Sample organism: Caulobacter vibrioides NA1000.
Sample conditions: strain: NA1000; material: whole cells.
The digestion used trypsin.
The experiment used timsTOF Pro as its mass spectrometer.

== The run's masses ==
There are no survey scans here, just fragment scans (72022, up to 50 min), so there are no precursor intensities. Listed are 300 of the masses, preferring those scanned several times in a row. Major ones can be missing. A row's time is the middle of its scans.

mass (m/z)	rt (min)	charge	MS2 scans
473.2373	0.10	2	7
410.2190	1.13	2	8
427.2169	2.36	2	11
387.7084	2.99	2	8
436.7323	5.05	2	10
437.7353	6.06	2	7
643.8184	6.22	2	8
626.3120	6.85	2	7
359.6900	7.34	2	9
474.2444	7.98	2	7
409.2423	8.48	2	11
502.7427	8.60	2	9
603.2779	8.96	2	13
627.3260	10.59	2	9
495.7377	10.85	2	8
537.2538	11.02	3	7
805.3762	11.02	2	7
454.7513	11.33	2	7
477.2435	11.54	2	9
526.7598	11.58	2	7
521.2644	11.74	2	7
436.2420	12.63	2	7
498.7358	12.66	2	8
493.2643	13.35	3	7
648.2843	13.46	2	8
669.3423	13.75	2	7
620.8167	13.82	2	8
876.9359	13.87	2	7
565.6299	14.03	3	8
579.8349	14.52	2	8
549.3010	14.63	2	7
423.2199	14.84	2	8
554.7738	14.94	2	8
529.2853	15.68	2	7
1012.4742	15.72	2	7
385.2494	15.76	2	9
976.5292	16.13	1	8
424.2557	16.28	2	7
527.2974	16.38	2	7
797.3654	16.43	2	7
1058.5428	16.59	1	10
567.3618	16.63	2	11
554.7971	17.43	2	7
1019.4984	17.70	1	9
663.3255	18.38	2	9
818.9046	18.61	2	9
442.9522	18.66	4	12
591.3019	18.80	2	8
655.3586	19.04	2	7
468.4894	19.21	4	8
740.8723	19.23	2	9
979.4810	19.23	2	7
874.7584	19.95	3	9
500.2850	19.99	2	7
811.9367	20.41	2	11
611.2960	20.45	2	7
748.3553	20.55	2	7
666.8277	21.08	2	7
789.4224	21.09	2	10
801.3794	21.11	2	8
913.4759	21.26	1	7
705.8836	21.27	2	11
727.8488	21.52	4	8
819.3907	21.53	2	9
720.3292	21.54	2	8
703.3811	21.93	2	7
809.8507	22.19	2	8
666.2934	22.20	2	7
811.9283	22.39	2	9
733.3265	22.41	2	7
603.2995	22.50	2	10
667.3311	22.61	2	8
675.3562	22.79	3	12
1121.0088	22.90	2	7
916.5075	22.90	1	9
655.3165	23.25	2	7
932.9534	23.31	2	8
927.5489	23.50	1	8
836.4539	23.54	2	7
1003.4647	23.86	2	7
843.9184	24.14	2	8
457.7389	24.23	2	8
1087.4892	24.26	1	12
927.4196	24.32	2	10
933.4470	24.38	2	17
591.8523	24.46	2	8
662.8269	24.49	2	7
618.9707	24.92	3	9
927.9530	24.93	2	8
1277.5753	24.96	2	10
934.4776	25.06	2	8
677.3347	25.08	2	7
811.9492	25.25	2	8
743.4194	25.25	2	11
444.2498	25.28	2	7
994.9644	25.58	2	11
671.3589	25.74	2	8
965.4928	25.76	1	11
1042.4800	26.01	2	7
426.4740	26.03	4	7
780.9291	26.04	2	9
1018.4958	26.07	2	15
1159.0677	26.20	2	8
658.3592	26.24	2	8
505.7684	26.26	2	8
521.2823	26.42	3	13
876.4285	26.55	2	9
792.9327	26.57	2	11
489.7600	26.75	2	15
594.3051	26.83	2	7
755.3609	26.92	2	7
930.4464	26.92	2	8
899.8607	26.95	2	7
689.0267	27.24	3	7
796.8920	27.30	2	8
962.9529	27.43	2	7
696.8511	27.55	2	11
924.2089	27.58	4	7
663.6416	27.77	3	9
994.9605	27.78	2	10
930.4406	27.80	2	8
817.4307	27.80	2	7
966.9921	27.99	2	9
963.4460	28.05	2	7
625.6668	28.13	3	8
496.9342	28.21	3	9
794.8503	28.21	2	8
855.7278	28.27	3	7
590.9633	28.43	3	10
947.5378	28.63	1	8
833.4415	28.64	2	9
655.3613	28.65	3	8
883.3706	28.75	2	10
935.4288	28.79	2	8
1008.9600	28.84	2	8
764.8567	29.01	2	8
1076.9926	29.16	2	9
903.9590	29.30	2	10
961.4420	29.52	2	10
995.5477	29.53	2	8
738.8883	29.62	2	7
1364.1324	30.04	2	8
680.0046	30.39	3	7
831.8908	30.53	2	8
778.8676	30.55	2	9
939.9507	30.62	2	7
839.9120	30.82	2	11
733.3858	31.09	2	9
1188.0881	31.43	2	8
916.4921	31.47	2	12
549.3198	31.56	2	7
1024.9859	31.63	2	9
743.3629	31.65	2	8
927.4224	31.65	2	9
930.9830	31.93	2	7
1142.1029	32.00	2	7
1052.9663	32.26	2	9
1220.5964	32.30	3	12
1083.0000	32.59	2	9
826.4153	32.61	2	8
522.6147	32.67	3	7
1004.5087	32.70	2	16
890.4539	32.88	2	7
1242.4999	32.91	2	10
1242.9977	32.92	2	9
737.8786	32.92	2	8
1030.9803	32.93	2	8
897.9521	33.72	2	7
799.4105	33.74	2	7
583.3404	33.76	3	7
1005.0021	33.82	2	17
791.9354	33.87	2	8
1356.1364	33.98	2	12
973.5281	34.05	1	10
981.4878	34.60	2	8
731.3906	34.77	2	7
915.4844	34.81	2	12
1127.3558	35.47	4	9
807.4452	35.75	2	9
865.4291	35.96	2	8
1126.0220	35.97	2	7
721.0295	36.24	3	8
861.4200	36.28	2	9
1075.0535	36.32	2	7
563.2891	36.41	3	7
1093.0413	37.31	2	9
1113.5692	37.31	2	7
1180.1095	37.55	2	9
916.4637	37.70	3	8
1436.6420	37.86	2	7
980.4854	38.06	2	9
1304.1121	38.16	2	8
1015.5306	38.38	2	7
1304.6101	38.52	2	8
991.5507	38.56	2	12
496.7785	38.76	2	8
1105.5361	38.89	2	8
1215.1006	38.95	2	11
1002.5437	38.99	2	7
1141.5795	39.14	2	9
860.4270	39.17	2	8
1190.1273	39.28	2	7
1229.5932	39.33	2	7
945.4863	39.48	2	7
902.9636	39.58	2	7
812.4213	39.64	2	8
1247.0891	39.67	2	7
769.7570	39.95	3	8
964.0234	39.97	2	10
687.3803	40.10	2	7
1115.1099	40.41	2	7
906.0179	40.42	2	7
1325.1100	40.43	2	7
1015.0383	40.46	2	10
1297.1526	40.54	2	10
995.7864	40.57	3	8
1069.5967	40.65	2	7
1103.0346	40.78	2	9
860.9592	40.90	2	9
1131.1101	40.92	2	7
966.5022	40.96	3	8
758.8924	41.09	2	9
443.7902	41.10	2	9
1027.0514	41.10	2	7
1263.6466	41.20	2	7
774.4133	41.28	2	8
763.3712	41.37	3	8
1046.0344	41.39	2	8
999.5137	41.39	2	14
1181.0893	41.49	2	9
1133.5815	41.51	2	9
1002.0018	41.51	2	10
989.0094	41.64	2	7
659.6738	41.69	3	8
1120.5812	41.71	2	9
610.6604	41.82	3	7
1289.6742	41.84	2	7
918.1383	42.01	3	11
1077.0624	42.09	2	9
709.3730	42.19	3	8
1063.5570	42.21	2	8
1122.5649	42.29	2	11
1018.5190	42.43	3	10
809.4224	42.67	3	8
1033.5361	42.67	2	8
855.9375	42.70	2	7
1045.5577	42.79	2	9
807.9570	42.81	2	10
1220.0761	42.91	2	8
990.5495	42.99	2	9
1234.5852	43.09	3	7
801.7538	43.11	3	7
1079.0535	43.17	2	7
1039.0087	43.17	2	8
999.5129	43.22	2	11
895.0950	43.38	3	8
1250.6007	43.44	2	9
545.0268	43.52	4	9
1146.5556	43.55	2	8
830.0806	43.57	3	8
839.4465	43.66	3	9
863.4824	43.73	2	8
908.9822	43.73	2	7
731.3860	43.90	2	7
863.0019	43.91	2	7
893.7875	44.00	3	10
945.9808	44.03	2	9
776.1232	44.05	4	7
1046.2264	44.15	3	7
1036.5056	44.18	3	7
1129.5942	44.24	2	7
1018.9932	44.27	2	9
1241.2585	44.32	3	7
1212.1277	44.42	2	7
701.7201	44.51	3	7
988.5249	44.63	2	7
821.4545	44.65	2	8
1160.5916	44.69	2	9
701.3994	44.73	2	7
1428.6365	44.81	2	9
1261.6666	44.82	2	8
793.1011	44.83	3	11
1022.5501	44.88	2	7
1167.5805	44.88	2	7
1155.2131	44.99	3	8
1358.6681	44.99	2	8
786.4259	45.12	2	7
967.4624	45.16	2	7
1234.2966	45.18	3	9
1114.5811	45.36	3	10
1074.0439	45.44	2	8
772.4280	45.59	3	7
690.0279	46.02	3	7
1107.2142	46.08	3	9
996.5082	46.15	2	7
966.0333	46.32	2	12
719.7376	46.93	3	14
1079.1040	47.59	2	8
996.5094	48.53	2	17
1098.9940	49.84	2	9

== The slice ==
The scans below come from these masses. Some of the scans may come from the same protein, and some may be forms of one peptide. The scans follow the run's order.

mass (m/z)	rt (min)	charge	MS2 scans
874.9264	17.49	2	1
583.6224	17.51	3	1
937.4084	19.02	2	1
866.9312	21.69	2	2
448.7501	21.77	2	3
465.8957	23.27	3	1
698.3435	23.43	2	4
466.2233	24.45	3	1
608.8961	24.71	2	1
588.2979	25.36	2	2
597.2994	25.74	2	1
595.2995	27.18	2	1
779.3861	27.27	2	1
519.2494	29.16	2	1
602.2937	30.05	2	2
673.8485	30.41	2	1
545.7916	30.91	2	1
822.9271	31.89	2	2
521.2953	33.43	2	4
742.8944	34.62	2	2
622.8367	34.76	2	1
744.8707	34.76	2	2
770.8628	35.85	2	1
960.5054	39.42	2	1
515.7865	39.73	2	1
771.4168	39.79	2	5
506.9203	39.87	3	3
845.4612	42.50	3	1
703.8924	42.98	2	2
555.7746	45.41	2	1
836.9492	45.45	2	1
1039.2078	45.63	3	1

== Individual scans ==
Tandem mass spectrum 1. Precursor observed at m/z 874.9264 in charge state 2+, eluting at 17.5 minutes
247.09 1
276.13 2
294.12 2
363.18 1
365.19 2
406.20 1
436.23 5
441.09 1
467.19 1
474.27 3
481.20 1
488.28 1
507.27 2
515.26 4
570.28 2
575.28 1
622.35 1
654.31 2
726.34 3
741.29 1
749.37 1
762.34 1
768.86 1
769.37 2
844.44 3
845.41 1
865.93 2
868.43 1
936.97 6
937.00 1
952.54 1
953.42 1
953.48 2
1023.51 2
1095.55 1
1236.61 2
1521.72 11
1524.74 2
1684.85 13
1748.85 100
Peaks accounted for:
y4 474.27
y8 953.48
y10 1095.55
y14 1521.72
b3 365.19
b4 436.23
b5 507.27
b6 654.31
b10 1023.51
prec-H2O^2+ 865.93
prec 1748.85
Proposed peptide: VQHAAM[Oxidation]AAQVHDDIAR [almost certain, 99%]
Source protein: Type I secretion protein CdzA, transmembrane ATPase/peptidase (cdzA, A0A0H3C646)

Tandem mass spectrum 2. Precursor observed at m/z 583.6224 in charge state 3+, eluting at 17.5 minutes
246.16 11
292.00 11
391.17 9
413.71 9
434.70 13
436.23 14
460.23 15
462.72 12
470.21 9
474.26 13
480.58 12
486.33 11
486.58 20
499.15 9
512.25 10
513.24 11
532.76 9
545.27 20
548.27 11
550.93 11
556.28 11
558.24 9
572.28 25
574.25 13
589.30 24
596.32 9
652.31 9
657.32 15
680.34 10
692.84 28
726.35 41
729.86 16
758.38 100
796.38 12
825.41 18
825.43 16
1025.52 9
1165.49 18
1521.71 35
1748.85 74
Same neutral mass as scan 1, in a different charge state and at about the same time. Shared peaks include scan 1's b4, y4 and y14.
Peaks accounted for:
y2 246.16
y4 474.26
y5 589.30
y6 726.35
y7 825.43
y10^2+ 548.27
y12^2+ 657.32
y13^2+ 692.84
y14 1521.71
y15^2+ 825.41
b4 436.23
b8 796.38
b9^2+ 462.72
b10^2+ 512.25
b11-NH3^2+ 572.28
prec 1748.85
Proposed peptide: VQHAAM[Oxidation]AAQVHDDIAR [almost certain, 99%]
Source protein: Type I secretion protein CdzA, transmembrane ATPase/peptidase (cdzA, A0A0H3C646)

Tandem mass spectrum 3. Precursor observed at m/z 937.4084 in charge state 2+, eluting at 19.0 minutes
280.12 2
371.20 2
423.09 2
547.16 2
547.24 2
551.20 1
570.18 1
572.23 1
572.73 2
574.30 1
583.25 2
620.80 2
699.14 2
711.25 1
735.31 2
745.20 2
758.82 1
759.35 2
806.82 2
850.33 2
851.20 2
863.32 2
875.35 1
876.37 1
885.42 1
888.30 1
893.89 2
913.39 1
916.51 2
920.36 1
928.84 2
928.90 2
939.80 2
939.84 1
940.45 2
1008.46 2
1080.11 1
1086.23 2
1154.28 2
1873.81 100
Peaks accounted for:
y5 574.30
b8 735.31
b9 850.33
y3-H2O 371.20
prec-NH3^2+ 928.90
prec 1873.81
Proposed peptide: AGGGDDYVDGHGAGAGQVDR [about even, 60%]
Source protein: Calcium-binding protein (CCNA_02156, A0A0H3C9P8), if the peptide is right

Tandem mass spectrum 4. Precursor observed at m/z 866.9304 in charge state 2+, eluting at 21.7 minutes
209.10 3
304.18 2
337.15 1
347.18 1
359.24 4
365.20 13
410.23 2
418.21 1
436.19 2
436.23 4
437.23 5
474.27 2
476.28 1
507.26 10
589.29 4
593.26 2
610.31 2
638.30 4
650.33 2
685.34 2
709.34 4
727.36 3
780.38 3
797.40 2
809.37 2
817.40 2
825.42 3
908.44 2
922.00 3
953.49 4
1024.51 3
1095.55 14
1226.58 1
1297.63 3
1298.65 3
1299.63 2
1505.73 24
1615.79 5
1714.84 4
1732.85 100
Relative to scan 1, this peptide measures about 15.99 Da lighter. Recurring here: that scan's b3, b4, b5, y4, y8 and y10. Moved by the same mass: scan 1's b6 to 638.30, y14 to 1505.73.
Peaks accounted for:
y3 359.24
y4 474.27
y5 589.29
y7 825.42
y8 953.49
y9 1024.51
y10 1095.55
y11 1226.58
y12 1297.63
y14 1505.73
y15^2+ 817.40
b3 365.20
b4 436.23
b5 507.26
b6 638.30
b7 709.34
b8 780.38
b9 908.44
y15-H2O 1615.79
b3-H2O 347.18
a6 610.31
prec 1732.85
HA internal 209.10
Proposed peptide: VQHAAMAAQVHDDIAR [almost certain, 99%]
Source protein: Type I secretion protein CdzA, transmembrane ATPase/peptidase (cdzA, A0A0H3C646)

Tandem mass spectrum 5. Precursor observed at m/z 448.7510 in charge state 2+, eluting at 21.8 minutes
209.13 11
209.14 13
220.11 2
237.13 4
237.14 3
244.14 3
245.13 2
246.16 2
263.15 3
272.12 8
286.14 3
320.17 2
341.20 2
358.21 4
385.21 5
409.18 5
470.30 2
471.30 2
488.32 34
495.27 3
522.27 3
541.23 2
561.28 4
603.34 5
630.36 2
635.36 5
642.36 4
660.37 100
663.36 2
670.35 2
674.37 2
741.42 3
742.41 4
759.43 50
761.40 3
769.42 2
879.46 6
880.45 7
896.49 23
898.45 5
Peaks accounted for:
y4 488.32
y5 603.34
y6 660.37
y7 759.43
b2 237.14
b4 409.18
b5 522.27
b6 635.36
y2-H2O 244.14
y2-NH3 245.13
y3-NH3 358.21
y4-H2O 470.30
y4-NH3 471.30
y6-H2O 642.36
y7-H2O 741.42
y7-NH3 742.41
a2 209.14
prec 896.49
GDI internal 286.14
VGDI internal 385.21
Proposed peptide: HVGDILSR [almost certain, 99%]
Source protein: Type I secretion protein CdzA, transmembrane ATPase/peptidase (cdzA, A0A0H3C646)

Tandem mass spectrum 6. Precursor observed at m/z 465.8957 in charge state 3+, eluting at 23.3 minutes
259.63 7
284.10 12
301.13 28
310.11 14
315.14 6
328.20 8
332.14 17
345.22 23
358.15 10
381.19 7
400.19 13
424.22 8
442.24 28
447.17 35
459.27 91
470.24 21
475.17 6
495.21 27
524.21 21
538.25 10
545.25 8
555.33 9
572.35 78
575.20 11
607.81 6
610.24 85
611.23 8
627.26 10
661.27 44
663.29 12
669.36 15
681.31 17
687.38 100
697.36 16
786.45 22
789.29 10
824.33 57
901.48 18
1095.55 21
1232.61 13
Peaks accounted for:
y3 345.22
y4 459.27
y5 572.35
y6 687.38
y7 786.45
y8 901.48
y10 1095.55
y11 1232.61
b2 301.13
b3 358.15
b4 495.21
b5 610.24
b7 824.33
y3-NH3 328.20
y4-NH3 442.24
y5-NH3 555.33
y11-H2O^2+ 607.81
GHD internal 310.11
HGH internal 332.14
HGHD internal 447.17
Proposed peptide: YHGHDVDLNGLR [almost certain, 99%]
Source protein: Type I secretion protein CdzA, transmembrane ATPase/peptidase (cdzA, A0A0H3C646)

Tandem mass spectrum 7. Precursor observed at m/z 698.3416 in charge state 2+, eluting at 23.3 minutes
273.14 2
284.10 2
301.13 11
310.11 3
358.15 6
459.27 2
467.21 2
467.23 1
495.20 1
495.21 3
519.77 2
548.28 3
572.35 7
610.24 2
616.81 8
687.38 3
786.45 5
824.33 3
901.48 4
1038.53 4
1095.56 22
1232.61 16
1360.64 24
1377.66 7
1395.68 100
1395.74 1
The same neutral mass as scan 6, in a different charge state and at about the same time. Shared peaks include scan 6's b7, y4, y5, y6, y7, y8, y10 and y11.
Peaks accounted for:
y4 459.27
y5 572.35
y6 687.38
y7 786.45
y8 901.48
y9 1038.53
y9^2+ 519.77
y10 1095.56
y10^2+ 548.28
y11 1232.61
y11^2+ 616.81
b2 301.13
b3 358.15
b4 495.21
b5 610.24
b7 824.33
a2 273.14
a4 467.21
prec 1395.68
Proposed peptide: YHGHDVDLNGLR [almost certain, 99%]
Source protein: Type I secretion protein CdzA, transmembrane ATPase/peptidase (cdzA, A0A0H3C646)

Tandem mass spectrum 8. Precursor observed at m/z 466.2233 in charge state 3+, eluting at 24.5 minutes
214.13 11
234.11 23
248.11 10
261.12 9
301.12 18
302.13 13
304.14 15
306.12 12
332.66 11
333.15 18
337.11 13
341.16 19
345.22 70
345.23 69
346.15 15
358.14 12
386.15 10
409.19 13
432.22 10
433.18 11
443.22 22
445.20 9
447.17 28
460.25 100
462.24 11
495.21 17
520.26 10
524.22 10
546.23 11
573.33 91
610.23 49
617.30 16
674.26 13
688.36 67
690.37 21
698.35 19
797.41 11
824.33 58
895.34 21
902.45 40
Relative to scan 7, this peptide measures about 0.98 Da heavier. The peaks in common include scan 7's b4, b5 and b7. Shifted by that mass, divided by the ion's charge: that scan's y4 to 460.25, y5 to 573.33, y6 to 688.36, y8 to 902.45, y9^2+ to 520.26.
Peaks accounted for:
y3 345.23
y4 460.25
y5 573.33
y6 688.36
y8 902.45
y9^2+ 520.26
y11^2+ 617.30
b4 495.21
b4^2+ 248.11
b5 610.23
b7 824.33
y4-NH3 443.22
b6-H2O^2+ 346.15
b10-H2O^2+ 546.23
HGHD internal 447.17
Proposed peptide: YHGHDVDLN[Deamidated]GLR [almost certain, 99%]
Source protein: Type I secretion protein CdzA, transmembrane ATPase/peptidase (cdzA, A0A0H3C646)

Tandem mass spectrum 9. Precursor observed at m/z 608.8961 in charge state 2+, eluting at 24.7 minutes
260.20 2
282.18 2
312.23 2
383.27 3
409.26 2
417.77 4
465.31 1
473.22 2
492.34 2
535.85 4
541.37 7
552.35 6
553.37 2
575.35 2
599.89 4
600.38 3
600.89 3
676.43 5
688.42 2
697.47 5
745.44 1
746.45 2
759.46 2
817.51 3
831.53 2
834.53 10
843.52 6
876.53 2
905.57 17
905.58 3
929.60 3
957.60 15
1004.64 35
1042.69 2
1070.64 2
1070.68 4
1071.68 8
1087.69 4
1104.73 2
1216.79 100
Peaks accounted for:
y2 260.20
y5 541.37
y6 697.47
y7 834.53
y7^2+ 417.77
y8 905.57
y9 1004.64
y10^2+ 552.35
b3 312.23
b4 383.27
b6 676.43
b9 957.60
b10 1070.68
b10^2+ 535.85
y7-NH3 817.51
y7-NH3^2+ 409.26
a10 1042.69
prec-H2O^2+ 599.89
prec-NH3^2+ 600.38
prec 1216.79
prec-NH3^2+ 13C 600.89
Proposed peptide: IVVAHRPALLK [almost certain, 99%]
Source protein: Type I secretion protein CdzA, transmembrane ATPase/peptidase (cdzA, A0A0H3C646)

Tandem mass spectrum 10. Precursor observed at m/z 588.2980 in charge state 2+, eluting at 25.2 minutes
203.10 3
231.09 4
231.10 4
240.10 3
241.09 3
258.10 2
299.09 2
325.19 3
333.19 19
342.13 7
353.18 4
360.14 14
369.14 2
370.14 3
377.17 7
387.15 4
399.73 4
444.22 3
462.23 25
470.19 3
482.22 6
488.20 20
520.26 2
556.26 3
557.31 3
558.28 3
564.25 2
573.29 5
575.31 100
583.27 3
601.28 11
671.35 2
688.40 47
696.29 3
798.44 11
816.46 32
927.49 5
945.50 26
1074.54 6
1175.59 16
Peaks accounted for:
y3 333.19
y4 462.23
y5 575.31
y6 688.40
y7 816.46
y8 945.50
y9 1074.54
b2 231.09
b3 360.14
b4 488.20
b5 601.28
y4-H2O 444.22
y5-H2O 557.31
y5-NH3 558.28
y7-H2O 798.44
y7-H2O^2+ 399.73
y8-H2O 927.49
b3-H2O 342.13
b5-H2O 583.27
a5 573.29
prec 1175.59
EEQ internal 387.15
Proposed peptide: TEEQILESAR [almost certain, 99%]
Source protein: Type I secretion protein CdzA, transmembrane ATPase/peptidase (cdzA, A0A0H3C646)

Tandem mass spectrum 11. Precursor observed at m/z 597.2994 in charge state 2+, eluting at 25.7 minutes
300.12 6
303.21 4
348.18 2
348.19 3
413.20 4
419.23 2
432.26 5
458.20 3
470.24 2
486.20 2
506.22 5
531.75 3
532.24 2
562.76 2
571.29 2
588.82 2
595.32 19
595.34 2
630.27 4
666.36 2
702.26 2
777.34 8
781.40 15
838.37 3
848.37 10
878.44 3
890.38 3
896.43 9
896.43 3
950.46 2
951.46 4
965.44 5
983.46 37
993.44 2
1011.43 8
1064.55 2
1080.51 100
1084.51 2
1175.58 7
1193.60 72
Peaks accounted for:
y2 303.21
y3 432.26
y4 595.32
y5 781.40
y6 896.43
y7 983.46
y8 1080.51
b4 413.20
y7-H2O 965.44
y8-H2O^2+ 531.75
y8-NH3^2+ 532.24
prec 1193.60
PSD internal 300.12
PSDW internal 486.20
Proposed peptide: LPSDWYEKR [almost certain, 99%]
Source protein: Type I secretion protein CdzA, transmembrane ATPase/peptidase (cdzA, A0A0H3C646)
Apparently also in the isolation window: ALYAFC[Carbamidomethyl]DAHK, charge 2, m/z 598.28; its peaks: b3 348.19, b4 419.23, y5 630.27, y6 777.34, y7 848.37, y8 1011.43

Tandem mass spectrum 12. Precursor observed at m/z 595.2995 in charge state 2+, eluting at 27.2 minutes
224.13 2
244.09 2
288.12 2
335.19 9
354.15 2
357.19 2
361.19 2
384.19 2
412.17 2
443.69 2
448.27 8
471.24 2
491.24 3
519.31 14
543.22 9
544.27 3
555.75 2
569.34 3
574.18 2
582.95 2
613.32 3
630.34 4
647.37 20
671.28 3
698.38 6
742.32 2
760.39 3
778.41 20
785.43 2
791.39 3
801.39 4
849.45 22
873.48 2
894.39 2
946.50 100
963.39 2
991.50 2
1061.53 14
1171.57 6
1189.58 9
Peaks accounted for:
y3 335.19
y4 448.27
y5 519.31
y6 647.37
y7 778.41
y8 849.45
y9 946.50
y10 1061.53
b3 244.09
b5 412.17
b6 543.22
b7 671.28
b8 742.32
y6-NH3 630.34
y7-H2O 760.39
a5 384.19
prec 1189.58
Proposed peptide: AGDPAMQALTSK [almost certain, 99%]
Source protein: Calcium-binding protein (CCNA_02156, A0A0H3C9P8)

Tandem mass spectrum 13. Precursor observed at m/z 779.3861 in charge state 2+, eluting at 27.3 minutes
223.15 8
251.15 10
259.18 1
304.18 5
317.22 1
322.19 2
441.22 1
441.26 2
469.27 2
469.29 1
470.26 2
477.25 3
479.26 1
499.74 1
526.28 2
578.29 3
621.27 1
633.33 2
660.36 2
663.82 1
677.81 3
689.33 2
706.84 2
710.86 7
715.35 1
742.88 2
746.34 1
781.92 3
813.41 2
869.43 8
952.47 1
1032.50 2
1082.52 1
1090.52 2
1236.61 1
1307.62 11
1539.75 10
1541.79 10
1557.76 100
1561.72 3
Peaks accounted for:
y3 317.22
y4 477.25
y5 578.29
y6 715.35
y8 869.43
y9 1032.50
y12 1307.62
y13^2+ 710.86
b2 251.15
b3 322.19
b5 526.28
b6 689.33
b11^2+ 621.27
b12^2+ 677.81
b3-H2O 304.18
a2 223.15
prec 1557.76
Proposed peptide: HIAFGYGPHTC[Carbamidomethyl]IGK [almost certain, 99%]
Source protein: Cytochrome P450 CypX (CCNA_00995, A0A0H3C733)

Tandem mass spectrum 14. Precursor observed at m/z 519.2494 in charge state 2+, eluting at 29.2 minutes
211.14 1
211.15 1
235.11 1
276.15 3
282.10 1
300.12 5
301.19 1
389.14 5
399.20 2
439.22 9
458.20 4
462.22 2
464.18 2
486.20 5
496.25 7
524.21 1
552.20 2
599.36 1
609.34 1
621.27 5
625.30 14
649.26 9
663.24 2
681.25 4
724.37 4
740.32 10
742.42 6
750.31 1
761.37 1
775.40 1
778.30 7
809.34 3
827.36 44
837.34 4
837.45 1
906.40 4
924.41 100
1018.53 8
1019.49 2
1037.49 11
Against scan 11, this peptide measures about 156.10 Da lighter. Shifted by that mass: that scan's y3 to 276.15 (y2 here), y4 to 439.22 (y3 here), y5 to 625.30 (y4 here), y6 to 740.32 (y5 here), y7 to 827.36 (y6 here).
Peaks accounted for:
y2 276.15
y3 439.22
y4 625.30
y5 740.32
y6 827.36
y7 924.41
b2 211.15
y6-H2O 809.34
y7-H2O 906.40
prec 1037.49
PSD internal 300.12
SDW internal 389.14
PSDW internal 486.20
PSDWY internal 649.26
PSDWYE internal 778.30
Proposed peptide: LPSDWYEK [almost certain, 99%]
Source protein: Type I secretion protein CdzA, transmembrane ATPase/peptidase (cdzA, A0A0H3C646)

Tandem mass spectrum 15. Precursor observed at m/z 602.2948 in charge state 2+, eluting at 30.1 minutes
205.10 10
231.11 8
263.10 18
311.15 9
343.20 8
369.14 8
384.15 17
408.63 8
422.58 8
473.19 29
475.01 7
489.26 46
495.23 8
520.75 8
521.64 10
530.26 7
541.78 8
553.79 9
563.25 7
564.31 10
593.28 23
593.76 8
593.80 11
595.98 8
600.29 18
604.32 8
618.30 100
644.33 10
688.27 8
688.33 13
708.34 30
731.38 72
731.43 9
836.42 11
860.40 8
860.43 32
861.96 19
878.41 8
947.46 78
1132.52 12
Peaks accounted for:
y4 489.26
y5 618.30
y6 731.38
y7 860.43
y8 947.46
y11 1132.52
b6 473.19
y5-H2O 600.29
prec-H2O^2+ 593.28
Proposed peptide: AGGASELEGAWR [highly likely, 90%]
Source protein: Uncharacterized protein (CCNA_03773, A0A0H3CFW6)

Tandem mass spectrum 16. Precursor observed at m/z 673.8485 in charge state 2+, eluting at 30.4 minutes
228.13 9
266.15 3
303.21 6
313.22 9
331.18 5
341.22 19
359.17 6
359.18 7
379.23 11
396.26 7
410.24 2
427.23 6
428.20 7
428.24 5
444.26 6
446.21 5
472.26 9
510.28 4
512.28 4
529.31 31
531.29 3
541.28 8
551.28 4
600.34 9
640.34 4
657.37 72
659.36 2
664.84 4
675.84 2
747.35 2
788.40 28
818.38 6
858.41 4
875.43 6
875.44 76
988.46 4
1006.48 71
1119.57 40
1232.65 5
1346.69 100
Peaks accounted for:
y2 303.21
y4 529.31
y5 600.34
y6 657.37
y7 788.40
y8 875.44
y9 1006.48
y10 1119.57
y11 1232.65
b3 228.13
b4 341.22
b5 472.26
b8 747.35
b9 818.38
y4-NH3 512.28
y6-NH3 640.34
y8-NH3 858.41
y9-H2O 988.46
y10-H2O^2+ 551.28
b6-H2O 541.28
a4 313.22
a5 444.26
prec-H2O^2+ 664.84
prec 1346.69
Proposed peptide: GGILMSMGAPEKR [almost certain, 99%]
Source protein: Cytochrome P450 CypX (CCNA_00995, A0A0H3C733)

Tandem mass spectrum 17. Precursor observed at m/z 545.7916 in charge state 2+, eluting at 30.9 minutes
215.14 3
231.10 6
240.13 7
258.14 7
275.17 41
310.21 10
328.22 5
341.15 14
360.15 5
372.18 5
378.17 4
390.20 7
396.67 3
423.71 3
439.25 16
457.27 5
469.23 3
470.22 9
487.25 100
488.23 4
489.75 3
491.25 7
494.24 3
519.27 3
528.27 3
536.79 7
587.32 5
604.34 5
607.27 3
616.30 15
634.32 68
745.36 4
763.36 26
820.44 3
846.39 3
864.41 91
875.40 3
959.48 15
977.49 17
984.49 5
Peaks accounted for:
y2 275.17
y3 390.20
y4 487.25
y5 634.32
y6 763.36
y7 864.41
y8 977.49
b3 328.22
b4 457.27
b5 604.34
y2-NH3 258.14
y4-NH3 470.22
y5-H2O 616.30
y6-H2O 745.36
y7-H2O 846.39
y7-H2O^2+ 423.71
y8-H2O 959.48
b3-H2O 310.21
b4-H2O 439.25
prec-H2O^2+ 536.79
TE internal 231.10
PDQ internal 341.15
FPD internal 360.15
TEF internal 378.17
LTEF internal 491.25
Proposed peptide: LLTEFPDQK [almost certain, 99%]
Source protein: Cytochrome P450 CypX (CCNA_00995, A0A0H3C733)

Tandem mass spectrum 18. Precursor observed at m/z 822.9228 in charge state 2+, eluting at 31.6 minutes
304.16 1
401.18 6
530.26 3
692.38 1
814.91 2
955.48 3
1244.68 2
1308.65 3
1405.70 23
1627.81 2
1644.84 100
Peaks accounted for:
y11 1244.68
b3 401.18
prec 1644.84
Proposed peptide: REDPKEDLMTAIAR [about even, 60%]
Source protein: Cytochrome P450 CypX (CCNA_00995, A0A0H3C733), if the peptide is right

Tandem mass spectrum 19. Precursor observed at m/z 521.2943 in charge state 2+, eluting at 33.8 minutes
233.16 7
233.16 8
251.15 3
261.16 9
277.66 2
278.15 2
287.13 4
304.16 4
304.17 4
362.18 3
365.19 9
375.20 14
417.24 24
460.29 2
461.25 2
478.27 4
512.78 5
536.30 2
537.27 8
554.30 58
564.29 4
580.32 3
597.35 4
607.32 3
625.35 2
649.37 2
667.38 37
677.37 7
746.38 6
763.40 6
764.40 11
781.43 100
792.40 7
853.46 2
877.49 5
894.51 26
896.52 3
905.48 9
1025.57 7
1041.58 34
Peaks accounted for:
y2 304.16
y3 417.24
y4 554.30
y4^2+ 277.66
y5 667.38
y6 781.43
y7 894.51
b2 261.16
b3 375.20
b5 625.35
y2-NH3 287.13
y4-H2O 536.30
y4-NH3 537.27
y6-NH3 764.40
y7-NH3 877.49
b5-H2O^2+ 304.17
a2 233.16
a5 597.35
prec-NH3^2+ 512.78
prec 1041.58
LH internal 251.15
NLH internal 365.19
LNLH internal 478.27
Proposed peptide: FLNLHLER [almost certain, 99%]
Source protein: Type I secretion protein CdzA, transmembrane ATPase/peptidase (cdzA, A0A0H3C646)

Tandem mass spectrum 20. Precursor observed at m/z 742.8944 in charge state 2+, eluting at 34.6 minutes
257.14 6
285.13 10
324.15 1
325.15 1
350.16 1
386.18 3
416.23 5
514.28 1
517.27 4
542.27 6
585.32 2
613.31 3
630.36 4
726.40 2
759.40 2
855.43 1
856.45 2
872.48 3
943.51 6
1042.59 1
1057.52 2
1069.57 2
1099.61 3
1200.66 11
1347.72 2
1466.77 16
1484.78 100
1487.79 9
Peaks accounted for:
y4 416.23
y5 517.27
y6 630.36
y7 759.40
y8 872.48
y9 943.51
y10 1042.59
y11 1099.61
y12 1200.66
y13 1347.72
b2 285.13
b3 386.18
b5 542.27
b6 613.31
b7 726.40
b8 855.43
b10 1069.57
a2 257.14
a5 514.28
a6 585.32
prec 1484.78
Proposed peptide: HFTGVALELTPSGR [almost certain, 99%]
Source protein: Type I secretion protein CdzA, transmembrane ATPase/peptidase (cdzA, A0A0H3C646)

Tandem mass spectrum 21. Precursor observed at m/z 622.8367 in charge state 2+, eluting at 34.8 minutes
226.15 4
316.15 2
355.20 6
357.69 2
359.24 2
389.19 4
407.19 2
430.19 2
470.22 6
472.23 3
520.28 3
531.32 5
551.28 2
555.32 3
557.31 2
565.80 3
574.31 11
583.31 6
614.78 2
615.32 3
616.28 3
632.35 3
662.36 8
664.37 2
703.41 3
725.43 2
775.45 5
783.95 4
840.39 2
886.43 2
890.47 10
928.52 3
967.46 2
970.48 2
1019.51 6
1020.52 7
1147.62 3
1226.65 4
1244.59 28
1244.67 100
Peaks accounted for:
y3 359.24
y5 531.32
y6 662.36
y7 775.45
y8 890.47
y9 1019.51
y10 1147.62
y10^2+ 574.31
b2 226.15
b3 355.20
b4 470.22
b5 583.31
b8 886.43
y10-NH3^2+ 565.80
prec 1244.67
y9 13C 1020.52
Proposed peptide: PKEDLMTAIAR [almost certain, 99%]
Source protein: Cytochrome P450 CypX (CCNA_00995, A0A0H3C733)

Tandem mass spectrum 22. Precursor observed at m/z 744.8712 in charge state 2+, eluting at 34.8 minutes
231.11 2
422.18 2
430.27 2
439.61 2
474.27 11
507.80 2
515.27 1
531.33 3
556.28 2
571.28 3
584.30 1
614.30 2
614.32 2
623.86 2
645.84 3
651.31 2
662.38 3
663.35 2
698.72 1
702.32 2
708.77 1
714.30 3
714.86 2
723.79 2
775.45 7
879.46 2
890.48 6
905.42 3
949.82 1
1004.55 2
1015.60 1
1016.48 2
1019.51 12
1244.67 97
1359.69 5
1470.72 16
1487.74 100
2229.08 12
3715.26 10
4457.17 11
Compared with scan 21, the neutral mass is about 244.07 Da heavier. Recurring here: scan 21's y5, y7, y8 and y9. Moved by the same mass: that scan's b4 to 714.30 (b6 here).
Peaks accounted for:
y4 430.27
y5 531.33
y7 775.45
y8 890.48
y9 1019.51
y11 1244.67
y12 1359.69
b6 714.30
y11-NH3^2+ 614.32
Proposed peptide: EDPKEDLMTAIAR [almost certain, 99%]
Source protein: Cytochrome P450 CypX (CCNA_00995, A0A0H3C733)

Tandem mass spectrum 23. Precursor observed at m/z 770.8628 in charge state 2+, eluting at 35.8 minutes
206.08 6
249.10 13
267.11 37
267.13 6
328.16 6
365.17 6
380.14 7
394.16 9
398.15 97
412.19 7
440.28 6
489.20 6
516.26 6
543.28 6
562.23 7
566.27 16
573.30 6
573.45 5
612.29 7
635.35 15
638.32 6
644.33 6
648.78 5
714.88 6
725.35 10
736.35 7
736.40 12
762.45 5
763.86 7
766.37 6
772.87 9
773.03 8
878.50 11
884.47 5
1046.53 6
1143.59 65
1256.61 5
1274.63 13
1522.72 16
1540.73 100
Peaks accounted for:
y5 635.35
y6 736.40
y8 1046.53
y9 1143.59
y10 1274.63
b2 267.11
b3 398.15
y10-H2O 1256.61
b2-H2O 249.10
b3-H2O 380.14
prec 1540.73
YFT internal 412.19
Proposed peptide: EHMPYFTPSYLR [highly likely, 90%]
Source protein: Cytochrome P450 CypX (CCNA_00995, A0A0H3C733)

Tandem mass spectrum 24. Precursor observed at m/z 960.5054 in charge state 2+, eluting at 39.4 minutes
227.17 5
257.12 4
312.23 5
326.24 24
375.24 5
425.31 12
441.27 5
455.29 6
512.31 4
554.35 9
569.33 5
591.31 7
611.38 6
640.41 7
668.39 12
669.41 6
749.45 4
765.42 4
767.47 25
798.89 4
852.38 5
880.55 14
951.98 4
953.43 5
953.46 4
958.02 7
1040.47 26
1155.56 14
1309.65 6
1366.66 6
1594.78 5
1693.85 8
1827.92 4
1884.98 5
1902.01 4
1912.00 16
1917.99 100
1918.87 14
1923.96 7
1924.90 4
Peaks accounted for:
y3 375.24
y5 591.31
y7 852.38
y8 953.43
y9 1040.47
y12 1309.65
y13 1366.66
y15 1594.78
y16 1693.85
b2 227.17
b3 326.24
b4 425.31
b5 554.35
b6 611.38
b7 668.39
b8 767.47
b9 880.55
b8-H2O 749.45
prec-NH3^2+ 951.98
LVV internal 312.23
Proposed peptide: ILVVEGGVLSTTC[Carbamidomethyl]SELSR [almost certain, 99%]
Source protein: Type I secretion protein CdzA, transmembrane ATPase/peptidase (cdzA, A0A0H3C646)

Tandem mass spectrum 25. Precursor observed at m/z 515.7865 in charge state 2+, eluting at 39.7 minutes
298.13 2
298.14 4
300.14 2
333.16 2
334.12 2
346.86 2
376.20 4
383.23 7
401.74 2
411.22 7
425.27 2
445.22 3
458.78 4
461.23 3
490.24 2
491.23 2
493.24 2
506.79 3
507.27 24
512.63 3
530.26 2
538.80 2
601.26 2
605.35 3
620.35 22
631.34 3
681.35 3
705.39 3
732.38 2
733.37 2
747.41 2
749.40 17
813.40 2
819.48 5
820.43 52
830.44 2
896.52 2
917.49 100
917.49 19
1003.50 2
Peaks accounted for:
y4 507.27
y5 620.35
y6 749.40
y7 820.43
y8 917.49
b4 411.22
y4-NH3 490.24
a4 383.23
prec-H2O^2+ 506.79
NFA internal 333.16
Proposed peptide: IPAELNFAR [almost certain, 99%]
Source protein: Type I secretion protein CdzA, transmembrane ATPase/peptidase (cdzA, A0A0H3C646)

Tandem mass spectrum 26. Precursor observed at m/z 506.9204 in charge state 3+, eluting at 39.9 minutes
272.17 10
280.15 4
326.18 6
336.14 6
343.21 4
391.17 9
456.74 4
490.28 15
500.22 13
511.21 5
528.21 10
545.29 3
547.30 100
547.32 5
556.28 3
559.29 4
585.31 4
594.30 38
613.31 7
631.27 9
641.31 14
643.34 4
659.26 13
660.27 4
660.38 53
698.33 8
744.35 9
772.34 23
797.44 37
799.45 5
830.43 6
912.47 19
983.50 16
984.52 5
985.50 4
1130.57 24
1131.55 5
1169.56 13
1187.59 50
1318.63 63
Peaks accounted for:
y2 272.17
y3 343.21
y4 490.28
y5 547.30
y6 660.38
y7 797.44
y8 912.47
y8^2+ 456.74
y9 983.50
y10 1130.57
y11 1187.59
y11^2+ 594.30
y12 1318.63
y3-NH3 326.18
MGF internal 336.14
Proposed peptide: SIMGFADHLGFAPR [almost certain, 99%]
Source protein: Type I secretion protein CdzA, transmembrane ATPase/peptidase (cdzA, A0A0H3C646)

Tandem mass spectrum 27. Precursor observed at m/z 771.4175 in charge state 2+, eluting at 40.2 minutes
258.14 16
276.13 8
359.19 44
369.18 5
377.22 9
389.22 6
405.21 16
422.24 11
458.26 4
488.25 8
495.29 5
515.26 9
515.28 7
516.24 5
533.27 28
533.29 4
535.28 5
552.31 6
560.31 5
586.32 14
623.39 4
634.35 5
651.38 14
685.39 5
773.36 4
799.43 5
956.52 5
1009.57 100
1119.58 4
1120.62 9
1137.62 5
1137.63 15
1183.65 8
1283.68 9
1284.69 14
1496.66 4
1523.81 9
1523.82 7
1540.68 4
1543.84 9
Peaks accounted for:
y3 359.19
y4 458.26
y5 515.28
y6 586.32
y7 685.39
y8 799.43
y10 1009.57
y11 1137.63
y12 1284.69
b3 258.14
b4 405.21
b5 533.27
b9 956.52
b12 1183.65
y11-H2O^2+ 560.31
b5-H2O 515.26
b5-NH3 516.24
a4 377.22
FQ internal 276.13
GVPD internal 369.18
LFQ internal 389.22
PLNVA internal 495.29
PLNVAG internal 552.31
Proposed peptide: SGLFQPLNVAGVPDK [almost certain, 99%]
Source protein: Tol-Pal system protein TolB (tolB, Q9A3H4)

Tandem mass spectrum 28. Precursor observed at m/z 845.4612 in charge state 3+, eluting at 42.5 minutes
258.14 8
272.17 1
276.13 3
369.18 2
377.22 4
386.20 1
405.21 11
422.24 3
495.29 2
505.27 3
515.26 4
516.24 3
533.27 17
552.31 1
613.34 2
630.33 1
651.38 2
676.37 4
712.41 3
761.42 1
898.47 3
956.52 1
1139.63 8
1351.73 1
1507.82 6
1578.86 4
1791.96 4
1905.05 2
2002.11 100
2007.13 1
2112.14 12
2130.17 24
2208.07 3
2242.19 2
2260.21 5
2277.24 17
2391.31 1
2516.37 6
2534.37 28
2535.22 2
Relative to scan 27, the neutral mass is about 992.54 Da heavier. The peaks in common include that scan's b3, b4, b5 and b9. Moved by the same mass: scan 27's y3 to 1351.73 (y12 here), y5 to 1507.82 (y14 here), y6 to 1578.86 (y15 here), y8 to 1791.96 (y17 here), y10 to 2002.11 (y19 here).
Peaks accounted for:
y2 272.17
y5 613.34
y6 712.41
y8 898.47
y12 1351.73
y12^2+ 676.37
y14 1507.82
y15 1578.86
y17 1791.96
y18 1905.05
y19 2002.11
y20 2130.17
y21 2277.24
b3 258.14
b4 405.21
b5 533.27
b6 630.33
b9 956.52
y20-H2O 2112.14
y21-NH3 2260.21
b5-H2O 515.26
b5-NH3 516.24
a4 377.22
a5 505.27
prec 2534.37
FQ internal 276.13
GVPD internal 369.18
PLNVA internal 495.29
PLNVAG internal 552.31
Proposed peptide: SGLFQPLNVAGVPDKLADVNVQPR [almost certain, 99%]
Source protein: Tol-Pal system protein TolB (tolB, Q9A3H4)

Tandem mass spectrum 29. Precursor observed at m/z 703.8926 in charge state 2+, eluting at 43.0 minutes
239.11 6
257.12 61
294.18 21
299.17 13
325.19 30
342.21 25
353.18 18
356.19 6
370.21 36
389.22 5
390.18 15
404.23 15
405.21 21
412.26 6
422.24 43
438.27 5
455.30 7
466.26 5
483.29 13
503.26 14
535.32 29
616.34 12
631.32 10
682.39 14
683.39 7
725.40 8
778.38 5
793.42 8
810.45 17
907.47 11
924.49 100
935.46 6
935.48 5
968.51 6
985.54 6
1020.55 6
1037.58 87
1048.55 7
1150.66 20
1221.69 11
Peaks accounted for:
y2 294.18
y3 422.24
y4 535.32
y5 682.39
y6 810.45
y7 924.49
y8 1037.58
y9 1150.66
y10 1221.69
b3 257.12
b4 370.21
b5 483.29
b7 725.40
b9 985.54
y3-H2O 404.23
y3-NH3 405.21
y6-NH3 793.42
y7-NH3 907.47
y8-NH3 1020.55
b3-H2O 239.11
b4-NH3 353.18
b5-NH3 466.26
b9-NH3 968.51
a4 342.21
a5 455.30
NAL internal 299.17
INQ internal 356.19
QFI internal 389.22
NQF internal 390.18
NALI internal 412.26
INQF internal 503.26
Proposed peptide: ANALINQFIQFK [almost certain, 99%]
Source protein: Type I secretion protein CdzA, transmembrane ATPase/peptidase (cdzA, A0A0H3C646)

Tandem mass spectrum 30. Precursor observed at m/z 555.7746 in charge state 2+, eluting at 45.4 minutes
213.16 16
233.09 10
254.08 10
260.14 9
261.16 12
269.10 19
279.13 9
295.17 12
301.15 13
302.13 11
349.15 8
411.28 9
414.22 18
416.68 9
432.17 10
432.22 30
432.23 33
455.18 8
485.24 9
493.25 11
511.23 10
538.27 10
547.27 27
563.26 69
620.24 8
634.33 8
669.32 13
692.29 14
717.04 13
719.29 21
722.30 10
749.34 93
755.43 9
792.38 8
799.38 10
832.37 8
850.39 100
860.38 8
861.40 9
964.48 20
Peaks accounted for:
y2 295.17
y3 432.22
y4 563.26
y5 749.34
y6 850.39
b2 261.16
y6-H2O 832.37
prec-NH3^2+ 547.27
Proposed peptide: FLTWMHYL [almost certain, 99%]
Source protein: Cytochrome P450 CypX (CCNA_00995, A0A0H3C733)

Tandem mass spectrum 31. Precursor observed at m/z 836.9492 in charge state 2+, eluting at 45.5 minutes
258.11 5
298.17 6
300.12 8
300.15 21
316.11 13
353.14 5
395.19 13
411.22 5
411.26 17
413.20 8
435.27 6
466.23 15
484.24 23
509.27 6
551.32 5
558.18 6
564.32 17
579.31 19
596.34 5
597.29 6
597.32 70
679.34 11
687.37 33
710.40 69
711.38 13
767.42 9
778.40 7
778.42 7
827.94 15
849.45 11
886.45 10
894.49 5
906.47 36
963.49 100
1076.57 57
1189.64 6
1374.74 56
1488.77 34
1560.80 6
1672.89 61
Peaks accounted for:
y3 435.27
y4 564.32
y5 679.34
y6 778.40
y7 849.45
y8 906.47
y9 963.49
y10 1076.57
y11 1189.64
y13^2+ 687.37
y14 1488.77
b3 300.15
b5 484.24
b6 597.32
b7 710.40
b8 767.42
b5-H2O 466.23
b6-H2O 579.31
prec-H2O^2+ 827.94
prec 1672.89
DPS internal 300.12
PSLL internal 411.26
DPSL internal 413.20
Proposed peptide: IADPSLLGGAVDEFIR [almost certain, 99%]
Source protein: Cytochrome P450 CypX (CCNA_00995, A0A0H3C733)

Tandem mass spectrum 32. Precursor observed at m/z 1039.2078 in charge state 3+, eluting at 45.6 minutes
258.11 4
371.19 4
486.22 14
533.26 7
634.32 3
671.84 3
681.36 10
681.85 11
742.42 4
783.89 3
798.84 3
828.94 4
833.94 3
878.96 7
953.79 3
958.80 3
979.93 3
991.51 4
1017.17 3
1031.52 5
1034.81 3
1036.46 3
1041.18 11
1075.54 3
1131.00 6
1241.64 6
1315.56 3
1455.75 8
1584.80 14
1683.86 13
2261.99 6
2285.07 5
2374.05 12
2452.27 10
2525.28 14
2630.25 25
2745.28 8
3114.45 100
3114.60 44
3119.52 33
Peaks accounted for:
y7 533.26
y8 634.32
y15^2+ 681.36
b13^2+ 671.84
b14 1455.75
b15 1584.80
b16 1683.86
b24^2+ 1241.64
y19-NH3^2+ 878.96
b15-H2O^2+ 783.89
b16-NH3^2+ 833.94
Proposed peptide: YGAADRPVLQGVDLEVAPGEFLAITGASGGGK [about even, 60%]
Source protein: Type I secretion protein CdzA, transmembrane ATPase/peptidase (cdzA, A0A0H3C646), if the peptide is right

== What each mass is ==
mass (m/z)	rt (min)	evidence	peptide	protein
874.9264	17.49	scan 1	VQHAAM[Oxidation]AAQVHDDIAR	cdzA
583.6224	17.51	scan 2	VQHAAM[Oxidation]AAQVHDDIAR	cdzA
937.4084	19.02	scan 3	AGGGDDYVDGHGAGAGQVDR (uncertain)	Calcium-binding protein (A0A0H3C9P8), if the peptide is right
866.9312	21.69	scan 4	VQHAAMAAQVHDDIAR	cdzA
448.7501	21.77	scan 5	HVGDILSR	cdzA
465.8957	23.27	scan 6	YHGHDVDLNGLR	cdzA
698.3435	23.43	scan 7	YHGHDVDLNGLR	cdzA
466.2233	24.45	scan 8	YHGHDVDLN[Deamidated]GLR	cdzA
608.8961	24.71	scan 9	IVVAHRPALLK	cdzA
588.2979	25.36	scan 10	TEEQILESAR	cdzA
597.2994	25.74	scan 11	LPSDWYEKR	cdzA
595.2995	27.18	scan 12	AGDPAMQALTSK	Calcium-binding protein (A0A0H3C9P8)
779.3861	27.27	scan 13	HIAFGYGPHTC[Carbamidomethyl]IGK	Cytochrome P450 CypX (A0A0H3C733)
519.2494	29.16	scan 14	LPSDWYEK	cdzA
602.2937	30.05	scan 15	AGGASELEGAWR	Uncharacterized protein (A0A0H3CFW6)
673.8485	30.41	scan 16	GGILMSMGAPEKR	Cytochrome P450 CypX (A0A0H3C733)
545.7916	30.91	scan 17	LLTEFPDQK	Cytochrome P450 CypX (A0A0H3C733)
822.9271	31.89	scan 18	REDPKEDLMTAIAR (uncertain)	Cytochrome P450 CypX (A0A0H3C733), if the peptide is right
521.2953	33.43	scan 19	FLNLHLER	cdzA
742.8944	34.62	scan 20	HFTGVALELTPSGR	cdzA
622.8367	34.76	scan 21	PKEDLMTAIAR	Cytochrome P450 CypX (A0A0H3C733)
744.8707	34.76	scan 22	EDPKEDLMTAIAR	Cytochrome P450 CypX (A0A0H3C733)
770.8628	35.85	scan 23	EHMPYFTPSYLR	Cytochrome P450 CypX (A0A0H3C733)
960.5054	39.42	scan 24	ILVVEGGVLSTTC[Carbamidomethyl]SELSR	cdzA
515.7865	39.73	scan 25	IPAELNFAR	cdzA
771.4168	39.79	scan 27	SGLFQPLNVAGVPDK	tolB
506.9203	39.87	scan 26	SIMGFADHLGFAPR	cdzA
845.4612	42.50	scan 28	SGLFQPLNVAGVPDKLADVNVQPR	tolB
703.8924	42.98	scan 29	ANALINQFIQFK	cdzA
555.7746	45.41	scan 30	FLTWMHYL	Cytochrome P450 CypX (A0A0H3C733)
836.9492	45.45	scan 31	IADPSLLGGAVDEFIR	Cytochrome P450 CypX (A0A0H3C733)
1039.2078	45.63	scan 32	YGAADRPVLQGVDLEVAPGEFLAITGASGGGK (uncertain)	cdzA, if the peptide is right

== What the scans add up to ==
- Scans 1, 2, 4, 5, 6, 7, 8, 9, 10, 11, 14, 19, 20, 24, 25, 26 and 29: 13 peptides of Type I secretion protein CdzA, transmembrane ATPase/peptidase (cdzA, A0A0H3C646). These scans cover residues 16-24, 50-61, 75-88, 144-157, 267-283, 348-357, 454-473, 605-620, 686-696 and 701-718 of its 726 residues. Scan 32 may belong here too.
- Scans 13, 16, 17, 21, 22, 23, 30 and 31: 8 peptides of Cytochrome P450 CypX (CCNA_00995, A0A0H3C733). These scans cover residues 89-101, 127-138, 194-201, 249-261, 299-307, 311-326 and 385-398 of its 444 residues. Scan 18 may belong here too.
- Scans 27 and 28: 2 peptides of Tol-Pal system protein TolB (tolB, Q9A3H4). These scans cover residues 66-89 of its 432 residues.